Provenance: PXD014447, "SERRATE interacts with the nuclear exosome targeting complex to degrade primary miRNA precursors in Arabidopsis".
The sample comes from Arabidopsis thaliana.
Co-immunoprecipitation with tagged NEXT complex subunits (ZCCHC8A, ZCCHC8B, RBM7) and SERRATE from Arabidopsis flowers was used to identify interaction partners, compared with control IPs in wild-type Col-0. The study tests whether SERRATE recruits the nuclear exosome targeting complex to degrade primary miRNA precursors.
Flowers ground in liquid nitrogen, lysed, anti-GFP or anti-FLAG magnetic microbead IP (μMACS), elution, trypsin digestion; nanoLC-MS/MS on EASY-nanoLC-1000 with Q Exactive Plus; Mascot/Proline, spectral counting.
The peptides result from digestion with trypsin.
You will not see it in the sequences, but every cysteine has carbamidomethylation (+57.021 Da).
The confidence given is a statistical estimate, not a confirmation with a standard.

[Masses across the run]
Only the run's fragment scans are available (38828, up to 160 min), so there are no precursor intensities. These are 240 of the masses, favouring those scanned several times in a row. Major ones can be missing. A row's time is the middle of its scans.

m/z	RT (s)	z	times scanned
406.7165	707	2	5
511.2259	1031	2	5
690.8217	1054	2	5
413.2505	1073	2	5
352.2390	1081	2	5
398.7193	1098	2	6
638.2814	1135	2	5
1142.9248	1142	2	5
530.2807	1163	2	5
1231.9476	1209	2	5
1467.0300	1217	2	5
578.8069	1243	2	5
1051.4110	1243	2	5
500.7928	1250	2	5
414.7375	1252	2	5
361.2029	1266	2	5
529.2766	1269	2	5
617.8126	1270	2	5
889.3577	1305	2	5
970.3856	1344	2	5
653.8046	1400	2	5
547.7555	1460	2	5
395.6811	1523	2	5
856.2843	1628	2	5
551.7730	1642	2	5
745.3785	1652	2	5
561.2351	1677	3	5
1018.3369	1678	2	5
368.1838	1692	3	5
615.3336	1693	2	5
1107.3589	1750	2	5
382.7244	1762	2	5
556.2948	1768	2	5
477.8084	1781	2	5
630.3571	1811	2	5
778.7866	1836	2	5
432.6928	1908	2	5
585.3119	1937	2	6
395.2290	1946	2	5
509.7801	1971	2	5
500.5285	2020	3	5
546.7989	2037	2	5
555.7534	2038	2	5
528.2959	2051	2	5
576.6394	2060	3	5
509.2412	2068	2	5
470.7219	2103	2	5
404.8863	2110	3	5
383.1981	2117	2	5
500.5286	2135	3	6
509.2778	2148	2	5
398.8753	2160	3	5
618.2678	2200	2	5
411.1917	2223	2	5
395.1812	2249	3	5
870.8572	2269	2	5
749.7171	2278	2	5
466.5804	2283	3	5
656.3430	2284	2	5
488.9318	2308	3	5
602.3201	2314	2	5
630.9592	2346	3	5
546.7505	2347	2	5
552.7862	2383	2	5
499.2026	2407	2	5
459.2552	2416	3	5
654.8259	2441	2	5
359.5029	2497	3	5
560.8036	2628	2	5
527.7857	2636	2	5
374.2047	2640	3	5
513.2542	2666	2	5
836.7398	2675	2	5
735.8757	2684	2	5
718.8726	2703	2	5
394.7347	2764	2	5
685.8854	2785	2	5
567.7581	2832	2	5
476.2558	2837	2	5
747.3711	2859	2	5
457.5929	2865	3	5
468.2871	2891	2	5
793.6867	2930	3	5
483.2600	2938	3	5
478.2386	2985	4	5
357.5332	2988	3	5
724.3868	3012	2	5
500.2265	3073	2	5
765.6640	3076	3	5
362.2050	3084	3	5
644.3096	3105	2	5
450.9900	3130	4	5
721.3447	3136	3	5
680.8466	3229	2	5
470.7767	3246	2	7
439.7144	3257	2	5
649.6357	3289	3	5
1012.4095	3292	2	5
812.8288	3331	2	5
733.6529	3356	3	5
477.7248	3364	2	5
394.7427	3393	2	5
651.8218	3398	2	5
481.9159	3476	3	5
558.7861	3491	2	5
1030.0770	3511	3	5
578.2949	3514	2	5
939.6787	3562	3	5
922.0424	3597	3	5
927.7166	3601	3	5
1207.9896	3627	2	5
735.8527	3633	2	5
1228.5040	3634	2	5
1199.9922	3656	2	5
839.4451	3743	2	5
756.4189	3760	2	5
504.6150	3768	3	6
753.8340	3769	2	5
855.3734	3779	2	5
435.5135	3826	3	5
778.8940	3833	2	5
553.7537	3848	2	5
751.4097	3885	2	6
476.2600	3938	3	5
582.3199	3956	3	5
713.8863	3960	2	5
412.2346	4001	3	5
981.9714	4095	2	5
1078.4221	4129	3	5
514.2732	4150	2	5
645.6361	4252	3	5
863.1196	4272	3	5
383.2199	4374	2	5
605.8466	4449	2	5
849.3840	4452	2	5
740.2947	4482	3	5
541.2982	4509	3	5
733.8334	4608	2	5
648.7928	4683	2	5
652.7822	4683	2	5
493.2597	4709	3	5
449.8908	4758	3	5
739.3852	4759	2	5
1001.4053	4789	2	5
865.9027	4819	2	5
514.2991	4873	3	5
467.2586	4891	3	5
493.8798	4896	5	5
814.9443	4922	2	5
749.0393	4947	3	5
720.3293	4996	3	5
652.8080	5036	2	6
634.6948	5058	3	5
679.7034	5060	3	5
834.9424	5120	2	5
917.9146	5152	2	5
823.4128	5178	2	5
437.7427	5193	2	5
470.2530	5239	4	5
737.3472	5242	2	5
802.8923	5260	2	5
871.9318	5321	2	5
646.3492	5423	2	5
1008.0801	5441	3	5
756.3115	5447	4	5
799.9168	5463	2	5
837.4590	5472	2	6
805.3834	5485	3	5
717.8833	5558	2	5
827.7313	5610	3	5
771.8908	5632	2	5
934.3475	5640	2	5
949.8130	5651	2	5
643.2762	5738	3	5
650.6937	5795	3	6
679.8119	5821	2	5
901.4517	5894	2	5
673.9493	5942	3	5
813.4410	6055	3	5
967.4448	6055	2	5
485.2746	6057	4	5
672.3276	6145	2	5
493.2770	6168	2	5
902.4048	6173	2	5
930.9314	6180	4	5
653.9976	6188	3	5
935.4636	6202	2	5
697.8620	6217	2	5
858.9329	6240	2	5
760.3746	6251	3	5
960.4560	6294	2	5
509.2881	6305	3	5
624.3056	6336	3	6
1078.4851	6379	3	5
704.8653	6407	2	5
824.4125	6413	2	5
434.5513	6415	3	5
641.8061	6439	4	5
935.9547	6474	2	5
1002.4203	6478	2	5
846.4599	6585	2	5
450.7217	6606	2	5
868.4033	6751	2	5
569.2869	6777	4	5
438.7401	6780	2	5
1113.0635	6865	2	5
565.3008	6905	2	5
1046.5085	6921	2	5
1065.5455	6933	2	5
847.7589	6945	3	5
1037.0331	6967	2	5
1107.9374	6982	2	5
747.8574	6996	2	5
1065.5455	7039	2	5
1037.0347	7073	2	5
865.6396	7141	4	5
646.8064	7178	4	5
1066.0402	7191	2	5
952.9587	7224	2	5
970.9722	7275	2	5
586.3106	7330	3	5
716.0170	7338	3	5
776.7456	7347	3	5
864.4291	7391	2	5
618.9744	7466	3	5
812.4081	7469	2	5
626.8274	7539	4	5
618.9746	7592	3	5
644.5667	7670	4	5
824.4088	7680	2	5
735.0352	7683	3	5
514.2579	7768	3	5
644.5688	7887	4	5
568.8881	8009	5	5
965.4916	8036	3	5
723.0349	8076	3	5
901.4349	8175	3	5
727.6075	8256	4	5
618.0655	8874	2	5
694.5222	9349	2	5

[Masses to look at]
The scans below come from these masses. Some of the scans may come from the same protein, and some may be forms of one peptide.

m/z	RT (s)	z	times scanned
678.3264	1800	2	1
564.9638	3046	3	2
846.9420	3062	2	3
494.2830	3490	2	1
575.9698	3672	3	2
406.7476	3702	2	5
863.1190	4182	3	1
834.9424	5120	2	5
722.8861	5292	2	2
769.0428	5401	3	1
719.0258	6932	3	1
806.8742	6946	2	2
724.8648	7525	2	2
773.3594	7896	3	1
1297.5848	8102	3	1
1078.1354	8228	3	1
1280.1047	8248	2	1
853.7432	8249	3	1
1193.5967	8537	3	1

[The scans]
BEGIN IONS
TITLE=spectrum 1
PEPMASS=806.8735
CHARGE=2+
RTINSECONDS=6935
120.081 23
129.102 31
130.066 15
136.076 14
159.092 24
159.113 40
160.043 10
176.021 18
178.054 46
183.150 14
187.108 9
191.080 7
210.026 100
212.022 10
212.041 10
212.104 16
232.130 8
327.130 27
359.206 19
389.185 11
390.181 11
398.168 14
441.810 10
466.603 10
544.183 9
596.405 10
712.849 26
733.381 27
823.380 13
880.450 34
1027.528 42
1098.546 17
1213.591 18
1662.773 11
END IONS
Assignment: GMPNDAFFSSSLPSR, probability 0.99
Source protein: Mediator of RNA polymerase II transcription subunit 13 (MED13, F4I096)
Fragment ions: 120.081 (F immonium); 327.130 (int PND); 359.206 (y3); 398.168 (int PNDA); 712.849 (y13^2); 733.381 (y7); 880.450 (y8); 1027.528 (y9); 1098.546 (y10); 1213.591 (y11)

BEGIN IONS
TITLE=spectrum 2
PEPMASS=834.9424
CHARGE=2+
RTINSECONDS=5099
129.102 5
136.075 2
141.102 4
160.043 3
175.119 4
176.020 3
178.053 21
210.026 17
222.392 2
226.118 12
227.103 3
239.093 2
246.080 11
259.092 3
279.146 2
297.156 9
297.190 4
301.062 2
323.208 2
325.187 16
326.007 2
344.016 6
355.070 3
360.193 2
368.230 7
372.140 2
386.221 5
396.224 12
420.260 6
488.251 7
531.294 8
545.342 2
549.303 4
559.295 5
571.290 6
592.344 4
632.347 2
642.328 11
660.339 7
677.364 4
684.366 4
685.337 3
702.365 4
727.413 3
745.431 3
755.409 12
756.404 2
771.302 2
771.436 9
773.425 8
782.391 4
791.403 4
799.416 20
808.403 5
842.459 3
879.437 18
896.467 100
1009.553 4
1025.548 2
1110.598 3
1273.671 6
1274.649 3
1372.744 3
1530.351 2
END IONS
Assignment: no peptide assigned

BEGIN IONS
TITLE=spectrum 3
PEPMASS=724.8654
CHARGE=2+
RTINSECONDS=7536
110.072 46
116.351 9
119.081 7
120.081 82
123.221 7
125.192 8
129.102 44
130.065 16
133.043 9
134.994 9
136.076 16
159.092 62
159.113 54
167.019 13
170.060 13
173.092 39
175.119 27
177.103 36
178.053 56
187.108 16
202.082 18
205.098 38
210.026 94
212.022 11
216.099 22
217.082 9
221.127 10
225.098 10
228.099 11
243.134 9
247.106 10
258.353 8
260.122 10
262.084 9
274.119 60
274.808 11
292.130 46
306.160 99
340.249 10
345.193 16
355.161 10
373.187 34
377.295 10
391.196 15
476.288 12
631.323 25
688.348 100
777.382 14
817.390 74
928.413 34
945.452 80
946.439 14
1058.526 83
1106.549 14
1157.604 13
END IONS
Assignment: GFSVLQEGPLDMR, probability 0.99
Source protein: argininosuccinate lyase (AT9943_LOCUS18841, A0A7G2F6K8)
Fragment ions: 120.081 (F immonium); 159.113 (int SV-CO); 175.119 (y1); 177.103 (a2); 187.108 (int SV); 205.098 (b2); 274.119 (b3-H2O); 292.130 (b3); 306.160 (y2); 373.187 (b4-H2O); 391.196 (b4); 631.323 (y5); 688.348 (y6); 817.390 (y7); 928.413 (y8-NH3); 945.452 (y8); 1058.526 (y9); 1157.604 (y10)

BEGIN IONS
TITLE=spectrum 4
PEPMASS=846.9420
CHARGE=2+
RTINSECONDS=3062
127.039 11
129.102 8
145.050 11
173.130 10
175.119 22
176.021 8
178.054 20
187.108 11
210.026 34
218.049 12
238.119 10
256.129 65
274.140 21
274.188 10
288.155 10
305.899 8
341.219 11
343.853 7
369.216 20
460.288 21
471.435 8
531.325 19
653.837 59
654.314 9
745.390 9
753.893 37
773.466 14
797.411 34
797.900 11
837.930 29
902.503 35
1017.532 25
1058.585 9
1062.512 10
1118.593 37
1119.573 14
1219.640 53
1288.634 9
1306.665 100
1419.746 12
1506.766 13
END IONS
Assignment: VSSISTTDENKASVVR, probability 0.99
Source protein: Protein RDM16 (RDM16, Q9C7E7)
Fragment ions: 175.119 (y1); 187.108 (b2); 256.129 (b3-H2O); 274.140 (b3); 274.188 (y2); 288.155 (int SSI); 369.216 (b4-H2O); 460.288 (y4); 531.325 (y5); 653.837 (y12^2); 753.893 (y14^2); 773.466 (y7); 797.411 (y15^2); 837.930 (prec-H2O^2); 902.503 (y8); 1017.532 (y9); 1118.593 (y10); 1219.640 (y11); 1306.665 (y12); 1419.746 (y13); 1506.766 (y14)

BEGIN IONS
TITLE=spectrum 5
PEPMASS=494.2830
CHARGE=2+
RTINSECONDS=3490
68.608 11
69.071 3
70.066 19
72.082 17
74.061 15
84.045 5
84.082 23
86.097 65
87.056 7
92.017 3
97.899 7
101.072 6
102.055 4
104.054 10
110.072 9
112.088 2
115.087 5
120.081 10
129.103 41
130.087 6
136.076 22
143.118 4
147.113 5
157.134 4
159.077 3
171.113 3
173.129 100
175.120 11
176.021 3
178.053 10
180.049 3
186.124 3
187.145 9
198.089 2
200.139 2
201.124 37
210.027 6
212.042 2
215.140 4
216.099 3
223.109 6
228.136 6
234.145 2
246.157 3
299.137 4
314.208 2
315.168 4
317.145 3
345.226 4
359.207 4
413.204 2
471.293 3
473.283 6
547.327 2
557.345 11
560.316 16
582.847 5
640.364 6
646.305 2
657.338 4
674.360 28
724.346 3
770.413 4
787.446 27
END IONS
Assignment: SILNSQVAR, probability 0.99
Source protein: Mediator of RNA polymerase II transcription subunit 13 (MED13, F4I096)
Fragment ions: 72.082 (V immonium); 84.045 (Q-NH3 immonium); 86.097 (L/I immonium); 87.056 (N immonium); 101.072 (Q immonium); 112.088 (R-NH3 immonium); 143.118 (int VA-CO); 171.113 (int VA); 173.129 (a2); 175.120 (y1); 198.089 (int SQ-H2O); 200.139 (int LN-CO); 201.124 (b2); 216.099 (int SQ); 228.136 (int LN); 246.157 (y2); 314.208 (b3); 315.168 (int LNS); 345.226 (y3); 473.283 (y4); 560.316 (y5); 657.338 (y6-NH3); 674.360 (y6); 770.413 (y7-NH3); 787.446 (y7)

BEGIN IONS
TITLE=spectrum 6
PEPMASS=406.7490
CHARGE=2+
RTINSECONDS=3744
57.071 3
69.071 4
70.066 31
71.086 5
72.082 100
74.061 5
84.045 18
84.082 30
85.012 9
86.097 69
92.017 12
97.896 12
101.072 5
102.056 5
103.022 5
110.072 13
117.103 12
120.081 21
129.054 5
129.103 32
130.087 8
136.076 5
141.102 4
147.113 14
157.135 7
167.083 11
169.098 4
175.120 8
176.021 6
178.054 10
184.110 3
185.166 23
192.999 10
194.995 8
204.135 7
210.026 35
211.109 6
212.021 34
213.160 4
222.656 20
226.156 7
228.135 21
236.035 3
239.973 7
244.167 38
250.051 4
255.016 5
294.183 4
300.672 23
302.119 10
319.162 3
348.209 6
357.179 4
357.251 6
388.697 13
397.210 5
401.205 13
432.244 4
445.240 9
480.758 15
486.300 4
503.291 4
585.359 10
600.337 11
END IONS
Assignment: VQVEIPK, probability 0.80 or something else, probability 0.20
Source protein: Uncharacterized protein (C24_LOCUS20762, A0A5S9Y0X2), if the peptide is right
Fragment ions: 70.066 (P immonium); 72.082 (V immonium); 84.045 (E-H2O immonium); 84.082 (K-NH3 immonium); 86.097 (L/I immonium); 101.072 (Q immonium); 102.056 (E immonium); 129.103 (y1-H2O); 130.087 (y1-NH3); 147.113 (y1); 211.109 (b2-NH3); 226.156 (y2-H2O); 228.135 (b2); 244.167 (y2); 348.209 (y6-H2O^2); 357.179 (int QVE); 357.251 (y3); 585.359 (y5)

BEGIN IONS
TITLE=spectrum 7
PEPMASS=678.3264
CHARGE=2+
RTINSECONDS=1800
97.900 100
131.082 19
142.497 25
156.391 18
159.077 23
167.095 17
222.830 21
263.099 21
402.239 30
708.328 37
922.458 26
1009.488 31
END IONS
Assignment: ASSTSTLYSSHSK, probability 0.90
Source protein: Mediator of RNA polymerase II transcription subunit 13 (MED13, F4I096)
Fragment ions: 131.082 (a2); 159.077 (b2); 708.328 (y6); 922.458 (y8); 1009.488 (y9)

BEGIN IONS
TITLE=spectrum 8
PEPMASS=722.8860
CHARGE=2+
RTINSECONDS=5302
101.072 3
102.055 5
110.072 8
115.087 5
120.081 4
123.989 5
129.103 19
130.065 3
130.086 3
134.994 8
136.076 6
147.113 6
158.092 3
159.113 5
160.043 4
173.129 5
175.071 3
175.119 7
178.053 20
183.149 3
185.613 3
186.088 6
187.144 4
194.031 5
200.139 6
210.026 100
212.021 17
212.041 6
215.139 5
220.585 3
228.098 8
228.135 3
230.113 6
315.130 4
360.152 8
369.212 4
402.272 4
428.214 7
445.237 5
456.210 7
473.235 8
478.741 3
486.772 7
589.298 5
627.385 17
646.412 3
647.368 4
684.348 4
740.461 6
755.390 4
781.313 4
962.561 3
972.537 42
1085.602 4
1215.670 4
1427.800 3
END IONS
Assignment: SSANLPLDSSALAAK, probability 0.90
Source protein: Protein RDM16 (RDM16, Q9C7E7)
Fragment ions: 129.103 (y1-H2O); 130.086 (y1-NH3); 147.113 (y1); 175.071 (b2); 200.139 (y2-H2O); 228.098 (b3-H2O); 360.152 (b4); 402.272 (y4); 445.237 (a5); 456.210 (b5-NH3); 473.235 (b5); 486.772 (y10^2); 647.368 (y7); 972.537 (y10)

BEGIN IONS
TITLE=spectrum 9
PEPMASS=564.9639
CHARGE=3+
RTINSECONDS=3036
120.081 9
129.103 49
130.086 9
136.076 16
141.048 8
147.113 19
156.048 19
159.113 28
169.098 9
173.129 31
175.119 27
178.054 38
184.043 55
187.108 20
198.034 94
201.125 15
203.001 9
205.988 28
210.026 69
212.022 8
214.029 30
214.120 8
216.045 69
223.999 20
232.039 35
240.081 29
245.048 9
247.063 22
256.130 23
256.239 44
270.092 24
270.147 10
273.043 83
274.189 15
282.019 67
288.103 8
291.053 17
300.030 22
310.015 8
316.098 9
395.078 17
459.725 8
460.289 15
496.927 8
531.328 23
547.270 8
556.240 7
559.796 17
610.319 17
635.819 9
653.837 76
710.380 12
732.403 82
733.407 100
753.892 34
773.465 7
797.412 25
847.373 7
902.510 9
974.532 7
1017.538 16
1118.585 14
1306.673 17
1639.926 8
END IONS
Same neutral mass as scan 4, at another charge and at about the same time. The peaks in common include scan 4's y7, y8, y9, y10, y12, y12^2, y14^2 and y15^2.
Assignment: VSSISTTDENKASVVR, probability 0.99
Source protein: Protein RDM16 (RDM16, Q9C7E7)
Fragment ions: 159.113 (a2); 169.098 (b2-H2O); 175.119 (y1); 187.108 (b2); 256.130 (b3-H2O); 274.189 (y2); 460.289 (y4); 531.328 (y5); 559.796 (y10^2); 610.319 (y11^2); 653.837 (y12^2); 710.380 (y13^2); 753.892 (y14^2); 773.465 (y7); 797.412 (y15^2); 902.510 (y8); 1017.538 (y9); 1118.585 (y10); 1306.673 (y12)

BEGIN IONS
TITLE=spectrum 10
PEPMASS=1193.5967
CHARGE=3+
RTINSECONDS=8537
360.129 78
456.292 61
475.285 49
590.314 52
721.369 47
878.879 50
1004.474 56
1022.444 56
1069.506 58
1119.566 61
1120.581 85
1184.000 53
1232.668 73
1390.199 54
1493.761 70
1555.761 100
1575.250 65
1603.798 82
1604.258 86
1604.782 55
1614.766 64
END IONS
Assignment: LTVGPPEENSDITAVVSESSANFIEGLVMDAKEK picked at isotope +2, probability 0.55 or something else, probability 0.45
Source protein: NADP-dependent glyceraldehyde-3-phosphate dehydrogenase (ALDH11A3, Q1WIQ6), if the peptide is right
Fragment ions: 475.285 (y4); 590.314 (y5); 721.369 (y6); 1119.566 (y10); 1232.668 (y11); 1493.761 (y13); 1603.798 (y30^2)

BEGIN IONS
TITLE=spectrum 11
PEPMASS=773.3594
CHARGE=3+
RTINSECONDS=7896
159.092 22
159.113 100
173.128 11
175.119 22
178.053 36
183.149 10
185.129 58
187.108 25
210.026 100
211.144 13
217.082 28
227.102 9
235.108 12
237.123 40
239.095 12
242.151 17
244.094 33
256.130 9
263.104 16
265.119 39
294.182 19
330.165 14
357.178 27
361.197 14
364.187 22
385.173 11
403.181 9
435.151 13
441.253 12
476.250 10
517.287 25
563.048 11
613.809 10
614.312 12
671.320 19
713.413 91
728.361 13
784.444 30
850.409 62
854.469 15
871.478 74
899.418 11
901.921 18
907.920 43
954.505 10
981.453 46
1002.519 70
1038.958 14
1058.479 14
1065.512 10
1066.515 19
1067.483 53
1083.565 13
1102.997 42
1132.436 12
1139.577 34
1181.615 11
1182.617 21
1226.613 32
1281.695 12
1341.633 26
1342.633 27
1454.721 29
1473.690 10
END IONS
Assignment: IAGDFDGGMLDSHMSAPVGVWR, probability 0.99
Source protein: Mediator of RNA polymerase II transcription subunit 13 (MED13, F4I096)
Fragment ions: 159.092 (W immonium); 175.119 (y1); 185.129 (b2); 235.108 (int DF-CO); 242.151 (b3); 244.094 (int AGD); 256.130 (int SAP); 263.104 (int DF); 357.178 (b4); 361.197 (y2); 435.151 (int GDFD); 517.287 (y4); 613.809 (y11^2); 614.312 (y11^2 13C); 671.320 (y12^2); 713.413 (y6); 784.444 (y7); 850.409 (y16^2); 871.478 (y8); 899.418 (y17-NH3^2); 907.920 (y17^2); 981.453 (y18^2); 1002.519 (y9); 1038.958 (y19^2); 1058.479 (y20-H2O^2); 1067.483 (y20^2); 1102.997 (y21^2); 1139.577 (y10); 1226.613 (y11); 1341.633 (y12); 1342.633 (y12 13C); 1454.721 (y13)

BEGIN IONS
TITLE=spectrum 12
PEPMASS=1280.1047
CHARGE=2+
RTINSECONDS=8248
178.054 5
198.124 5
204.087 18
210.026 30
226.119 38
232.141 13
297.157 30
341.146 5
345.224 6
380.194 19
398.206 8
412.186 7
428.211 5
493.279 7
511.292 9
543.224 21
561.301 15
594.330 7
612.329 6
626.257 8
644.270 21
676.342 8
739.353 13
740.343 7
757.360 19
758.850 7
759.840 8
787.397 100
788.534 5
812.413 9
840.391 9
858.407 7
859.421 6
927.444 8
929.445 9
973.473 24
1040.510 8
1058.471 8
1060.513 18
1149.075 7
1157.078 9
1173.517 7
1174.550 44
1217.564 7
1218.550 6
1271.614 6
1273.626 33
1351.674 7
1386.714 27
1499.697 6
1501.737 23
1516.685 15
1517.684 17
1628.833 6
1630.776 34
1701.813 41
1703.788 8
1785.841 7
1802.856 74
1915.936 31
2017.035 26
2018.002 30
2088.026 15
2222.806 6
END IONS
Assignment: MDPQATLTAEDIVNSWPESELGR, probability 0.99
Source protein: argininosuccinate lyase (AT9943_LOCUS18841, A0A7G2F6K8)
Fragment ions: 198.124 (int PQ-CO); 226.119 (int PQ); 232.141 (y2); 297.157 (int PQA); 341.146 (int DPQ); 345.224 (y3); 398.206 (int PQAT); 412.186 (int DPQA); 511.292 (int PQATL); 543.224 (b5); 561.301 (y5); 626.257 (b6-H2O); 644.270 (b6); 739.353 (b7-H2O); 740.343 (b7-NH3); 757.360 (b7); 787.397 (y7); 840.391 (b8-H2O); 858.407 (b8); 929.445 (b9); 973.473 (y8); 1058.471 (b10); 1060.513 (y9); 1157.078 (y21^2); 1173.517 (b11); 1174.550 (y10); 1271.614 (prec-NH3^2); 1273.626 (y11); 1386.714 (y12); 1499.697 (b14); 1501.737 (y13); 1630.776 (y14); 1701.813 (y15); 1785.841 (y16-NH3); 1802.856 (y16); 1915.936 (y17); 2088.026 (y19)

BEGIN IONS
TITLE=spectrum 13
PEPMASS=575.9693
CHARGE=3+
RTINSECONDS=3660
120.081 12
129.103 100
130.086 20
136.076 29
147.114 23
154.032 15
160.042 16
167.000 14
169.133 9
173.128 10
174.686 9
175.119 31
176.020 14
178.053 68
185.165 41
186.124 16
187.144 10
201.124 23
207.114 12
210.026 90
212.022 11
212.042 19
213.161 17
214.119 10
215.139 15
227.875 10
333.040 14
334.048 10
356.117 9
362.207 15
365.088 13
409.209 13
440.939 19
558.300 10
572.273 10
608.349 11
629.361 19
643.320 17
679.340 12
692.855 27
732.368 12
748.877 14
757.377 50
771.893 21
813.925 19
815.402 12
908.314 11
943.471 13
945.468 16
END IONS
Assignment: VLEVNVEKGMQHSQK, probability 0.99
Source protein: Chaperone protein dnaJ 3 (ATJ3, Q94AW8)
Fragment ions: 129.103 (y1-H2O); 130.086 (y1-NH3); 147.114 (y1); 185.165 (a2); 213.161 (b2); 362.207 (y3); 643.320 (y11^2); 692.855 (y12^2); 757.377 (y13^2); 813.925 (y14^2); 943.471 (y8)

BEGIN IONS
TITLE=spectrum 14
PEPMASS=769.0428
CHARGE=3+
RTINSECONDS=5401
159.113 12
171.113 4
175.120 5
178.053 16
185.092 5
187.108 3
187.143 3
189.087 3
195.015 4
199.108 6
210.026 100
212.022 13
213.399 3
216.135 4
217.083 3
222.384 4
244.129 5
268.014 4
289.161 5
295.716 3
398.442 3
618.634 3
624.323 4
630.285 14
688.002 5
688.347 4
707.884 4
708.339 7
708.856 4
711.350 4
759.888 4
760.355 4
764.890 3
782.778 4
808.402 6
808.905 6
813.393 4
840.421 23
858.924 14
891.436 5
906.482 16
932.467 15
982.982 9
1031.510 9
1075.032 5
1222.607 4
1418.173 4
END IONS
Assignment: GVSPTFTSLGSESSKPIPEDGGR, probability 0.90
Source protein: Mediator of RNA polymerase II transcription subunit 13 (MED13, F4I096)
Fragment ions: 175.120 (y1); 216.135 (a3); 244.129 (b3); 289.161 (y3); 630.285 (y6); 708.339 (y14^2); 764.890 (y15^2); 808.402 (y16^2); 808.905 (y16^2 13C); 840.421 (y8); 858.924 (y17^2); 932.467 (y18^2); 982.982 (y19^2); 1031.510 (y20^2); 1075.032 (y21^2)

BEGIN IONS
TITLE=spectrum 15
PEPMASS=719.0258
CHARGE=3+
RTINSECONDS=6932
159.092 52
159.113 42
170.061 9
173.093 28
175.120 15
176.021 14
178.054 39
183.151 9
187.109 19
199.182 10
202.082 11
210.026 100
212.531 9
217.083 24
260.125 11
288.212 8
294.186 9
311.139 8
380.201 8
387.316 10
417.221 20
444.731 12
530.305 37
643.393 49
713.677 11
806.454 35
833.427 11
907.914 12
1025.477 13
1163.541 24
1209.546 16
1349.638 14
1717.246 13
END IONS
Assignment: VLRDYGEESNWYLLQNR, probability 0.90
Source protein: argininosuccinate lyase (AT9943_LOCUS18841, A0A7G2F6K8)
Fragment ions: 159.092 (W immonium); 175.120 (y1); 417.221 (y3); 530.305 (y4); 643.393 (y5); 806.454 (y6); 833.427 (b7); 1163.541 (b10); 1349.638 (b11)

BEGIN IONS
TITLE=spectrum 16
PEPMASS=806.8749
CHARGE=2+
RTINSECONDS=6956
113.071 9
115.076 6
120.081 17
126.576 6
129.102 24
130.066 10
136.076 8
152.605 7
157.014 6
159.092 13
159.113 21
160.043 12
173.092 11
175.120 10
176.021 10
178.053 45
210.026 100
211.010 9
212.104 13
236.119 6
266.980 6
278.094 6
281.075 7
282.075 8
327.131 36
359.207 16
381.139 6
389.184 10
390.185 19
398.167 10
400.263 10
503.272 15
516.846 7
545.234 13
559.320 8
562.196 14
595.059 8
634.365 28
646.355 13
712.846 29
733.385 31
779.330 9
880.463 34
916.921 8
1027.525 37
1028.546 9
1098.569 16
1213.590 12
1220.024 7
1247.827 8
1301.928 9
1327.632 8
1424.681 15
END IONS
The same precursor as scan 1 and at about the same time. Shared peaks include that scan's y3, y7, y8, y9, y10, y11 and y13^2.
Assignment: GMPNDAFFSSSLPSR, probability 0.99
Source protein: Mediator of RNA polymerase II transcription subunit 13 (MED13, F4I096)
Fragment ions: 120.081 (F immonium); 175.120 (y1); 327.131 (int PND); 359.207 (y3); 398.167 (int PNDA); 545.234 (int PNDAF); 559.320 (y5); 646.355 (y6); 712.846 (y13^2); 733.385 (y7); 880.463 (y8); 1027.525 (y9); 1098.569 (y10); 1213.590 (y11); 1327.632 (y12); 1424.681 (y13)

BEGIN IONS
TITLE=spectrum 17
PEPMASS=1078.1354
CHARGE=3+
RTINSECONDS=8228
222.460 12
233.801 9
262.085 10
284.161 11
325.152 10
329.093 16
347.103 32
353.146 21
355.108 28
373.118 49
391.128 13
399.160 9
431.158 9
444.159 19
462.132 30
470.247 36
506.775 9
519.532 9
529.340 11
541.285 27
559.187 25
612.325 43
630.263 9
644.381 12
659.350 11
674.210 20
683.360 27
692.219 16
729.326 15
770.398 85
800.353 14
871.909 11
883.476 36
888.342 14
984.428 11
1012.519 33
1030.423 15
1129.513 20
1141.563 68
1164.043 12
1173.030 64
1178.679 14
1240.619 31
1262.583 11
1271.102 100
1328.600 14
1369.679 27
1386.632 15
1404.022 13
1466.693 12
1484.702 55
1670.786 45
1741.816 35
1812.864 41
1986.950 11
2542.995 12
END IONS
Assignment: ETCADDPVSGECVAAWDEVEELSAAASHAR, probability 0.99
Source protein: Calvin cycle protein CP12-1, chloroplastic (CP12-1, O22914)
Fragment ions: 262.085 (int TC); 284.161 (int PVS); 347.103 (int CAD); 373.118 (b3-H2O); 391.128 (b3); 431.158 (int WDE); 444.159 (b4-H2O); 462.132 (int CADD); 470.247 (y4); 541.285 (y5); 559.187 (b5-H2O); 612.325 (y6); 674.210 (b6-H2O); 683.360 (y7); 692.219 (b6); 770.398 (y8); 883.476 (y9); 888.342 (b8); 1012.519 (y10); 1129.513 (y21^2); 1141.563 (y11); 1173.030 (y22^2); 1240.619 (y12); 1262.583 (y24-NH3^2); 1271.102 (y24^2); 1328.600 (y25^2); 1369.679 (y13); 1466.693 (y14-H2O); 1484.702 (y14); 1670.786 (y15); 1741.816 (y16); 1812.864 (y17)

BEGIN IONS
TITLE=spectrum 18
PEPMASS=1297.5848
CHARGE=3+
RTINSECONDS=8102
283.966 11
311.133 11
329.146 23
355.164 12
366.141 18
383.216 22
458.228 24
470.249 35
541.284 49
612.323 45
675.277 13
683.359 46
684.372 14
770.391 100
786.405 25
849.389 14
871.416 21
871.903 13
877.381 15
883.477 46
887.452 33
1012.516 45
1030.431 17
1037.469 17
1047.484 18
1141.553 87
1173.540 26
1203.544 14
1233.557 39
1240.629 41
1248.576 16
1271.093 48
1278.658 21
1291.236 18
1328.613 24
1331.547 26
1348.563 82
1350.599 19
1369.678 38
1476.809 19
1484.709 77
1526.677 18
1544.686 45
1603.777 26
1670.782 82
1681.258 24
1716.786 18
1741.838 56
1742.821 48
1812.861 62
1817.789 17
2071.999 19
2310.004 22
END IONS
Assignment: SIQEAKETCADDPVSGECVAAWDEVEELSAAASHAR picked at isotope +2, probability 0.85 or SIKEAQETCADDPVSGECVAAWDEVEELSAAASHAR picked at isotope +2, probability 0.10
More than one sequence is compatible with the scan.
Source protein: Calvin cycle protein CP12-1, chloroplastic (CP12-1, O22914)
Fragment ions (best match): 311.133 (int QEA-H2O); 329.146 (int QEA); 383.216 (y3); 458.228 (b4); 470.249 (y4); 541.284 (y5); 612.323 (y6); 683.359 (y7); 770.391 (y8); 786.405 (b7); 871.416 (y16^2); 883.477 (y9); 887.452 (b8); 1012.516 (y10); 1047.484 (b9); 1141.553 (y11); 1233.557 (b11); 1240.629 (y12); 1271.093 (y24^2); 1291.236 (prec-NH3^3); 1328.613 (y25^2); 1331.547 (b12-NH3); 1348.563 (b12); 1369.678 (y13); 1484.709 (y14); 1526.677 (b14-H2O); 1544.686 (b14); 1670.782 (y15); 1741.838 (y16); 1812.861 (y17); 1817.789 (b17)

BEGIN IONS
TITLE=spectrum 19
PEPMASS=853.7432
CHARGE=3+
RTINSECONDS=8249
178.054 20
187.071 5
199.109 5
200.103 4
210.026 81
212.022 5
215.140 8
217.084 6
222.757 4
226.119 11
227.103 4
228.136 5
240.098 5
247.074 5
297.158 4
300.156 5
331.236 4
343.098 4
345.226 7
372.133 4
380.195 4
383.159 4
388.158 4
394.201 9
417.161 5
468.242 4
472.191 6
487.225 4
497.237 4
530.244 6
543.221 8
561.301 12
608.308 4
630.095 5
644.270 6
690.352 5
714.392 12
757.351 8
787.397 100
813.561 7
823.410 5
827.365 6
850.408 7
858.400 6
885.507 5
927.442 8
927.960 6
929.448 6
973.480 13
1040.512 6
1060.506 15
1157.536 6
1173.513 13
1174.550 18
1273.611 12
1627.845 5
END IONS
The same neutral mass as scan 12, in a different charge state and at about the same time. The peaks in common include that scan's b11, y3, y5, y7, y8, y9, y10 and y11.
Assignment: MDPQATLTAEDIVNSWPESELGR, probability 0.99
Source protein: argininosuccinate lyase (AT9943_LOCUS18841, A0A7G2F6K8)
Fragment ions: 199.109 (int PE-CO); 200.103 (int QA); 215.140 (int TL); 217.084 (int ES); 226.119 (int PQ); 227.103 (int PE); 247.074 (b2); 297.158 (int PQA); 300.156 (int ELG); 345.226 (y3); 394.201 (y7^2); 417.161 (int TAED); 472.191 (b4); 543.221 (b5); 561.301 (y5); 644.270 (b6); 690.352 (y6); 757.351 (b7); 787.397 (y7); 858.400 (b8); 929.448 (b9); 973.480 (y8); 1060.506 (y9); 1157.536 (y10-NH3); 1173.513 (b11); 1174.550 (y10); 1273.611 (y11)

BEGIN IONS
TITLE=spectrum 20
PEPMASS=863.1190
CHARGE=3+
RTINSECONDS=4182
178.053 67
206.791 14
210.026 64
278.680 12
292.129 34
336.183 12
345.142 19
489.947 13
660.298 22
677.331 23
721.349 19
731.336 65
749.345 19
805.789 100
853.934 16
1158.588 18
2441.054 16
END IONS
Assignment: unassigned

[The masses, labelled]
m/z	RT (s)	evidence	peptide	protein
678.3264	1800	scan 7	ASSTSTLYSSHSK	MED13
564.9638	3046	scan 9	VSSISTTDENKASVVR	RDM16
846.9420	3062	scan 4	VSSISTTDENKASVVR	RDM16
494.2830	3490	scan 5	SILNSQVAR	MED13
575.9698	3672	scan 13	VLEVNVEKGMQHSQK	ATJ3
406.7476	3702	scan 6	VQVEIPK (uncertain)	Uncharacterized protein (A0A5S9Y0X2), if the peptide is right
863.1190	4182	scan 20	unknown	-
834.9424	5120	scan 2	unknown	-
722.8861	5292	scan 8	SSANLPLDSSALAAK	RDM16
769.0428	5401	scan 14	GVSPTFTSLGSESSKPIPEDGGR	MED13
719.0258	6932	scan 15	VLRDYGEESNWYLLQNR	argininosuccinate lyase (A0A7G2F6K8)
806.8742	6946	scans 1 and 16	GMPNDAFFSSSLPSR	MED13
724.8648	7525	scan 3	GFSVLQEGPLDMR	argininosuccinate lyase (A0A7G2F6K8)
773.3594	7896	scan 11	IAGDFDGGMLDSHMSAPVGVWR	MED13
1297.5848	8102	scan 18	SIQEAKETCADDPVSGECVAAWDEVEELSAAASHAR picked at isotope +2	CP12-1
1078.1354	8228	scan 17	ETCADDPVSGECVAAWDEVEELSAAASHAR	CP12-1
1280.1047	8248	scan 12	MDPQATLTAEDIVNSWPESELGR	argininosuccinate lyase (A0A7G2F6K8)
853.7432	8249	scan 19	MDPQATLTAEDIVNSWPESELGR	argininosuccinate lyase (A0A7G2F6K8)
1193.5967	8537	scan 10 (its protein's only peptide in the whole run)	LTVGPPEENSDITAVVSESSANFIEGLVMDAKEK picked at isotope +2 (uncertain)	ALDH11A3, if the peptide is right (rests on one peptide)

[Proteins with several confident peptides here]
- Scans 1, 5, 7, 11, 14 and 16: 5 peptides of Mediator of RNA polymerase II transcription subunit 13 (MED13, F4I096). These scans cover residues 836-857, 1301-1309, 1377-1391, 1483-1505 and 1648-1660 of its 1921 residues.
- Scans 3, 12, 15 and 19: 3 peptides of argininosuccinate lyase (AT9943_LOCUS18841, A0A7G2F6K8). These scans cover residues 212-264 of its 929 residues.
- Scans 4, 8 and 9: 2 peptides of Protein RDM16 (RDM16, Q9C7E7). These scans cover residues 183-198 and 219-233 of its 786 residues.
- Scans 17 and 18: 2 peptides of Calvin cycle protein CP12-1, chloroplastic (CP12-1, O22914). These scans cover residues 60-95 of its 124 residues.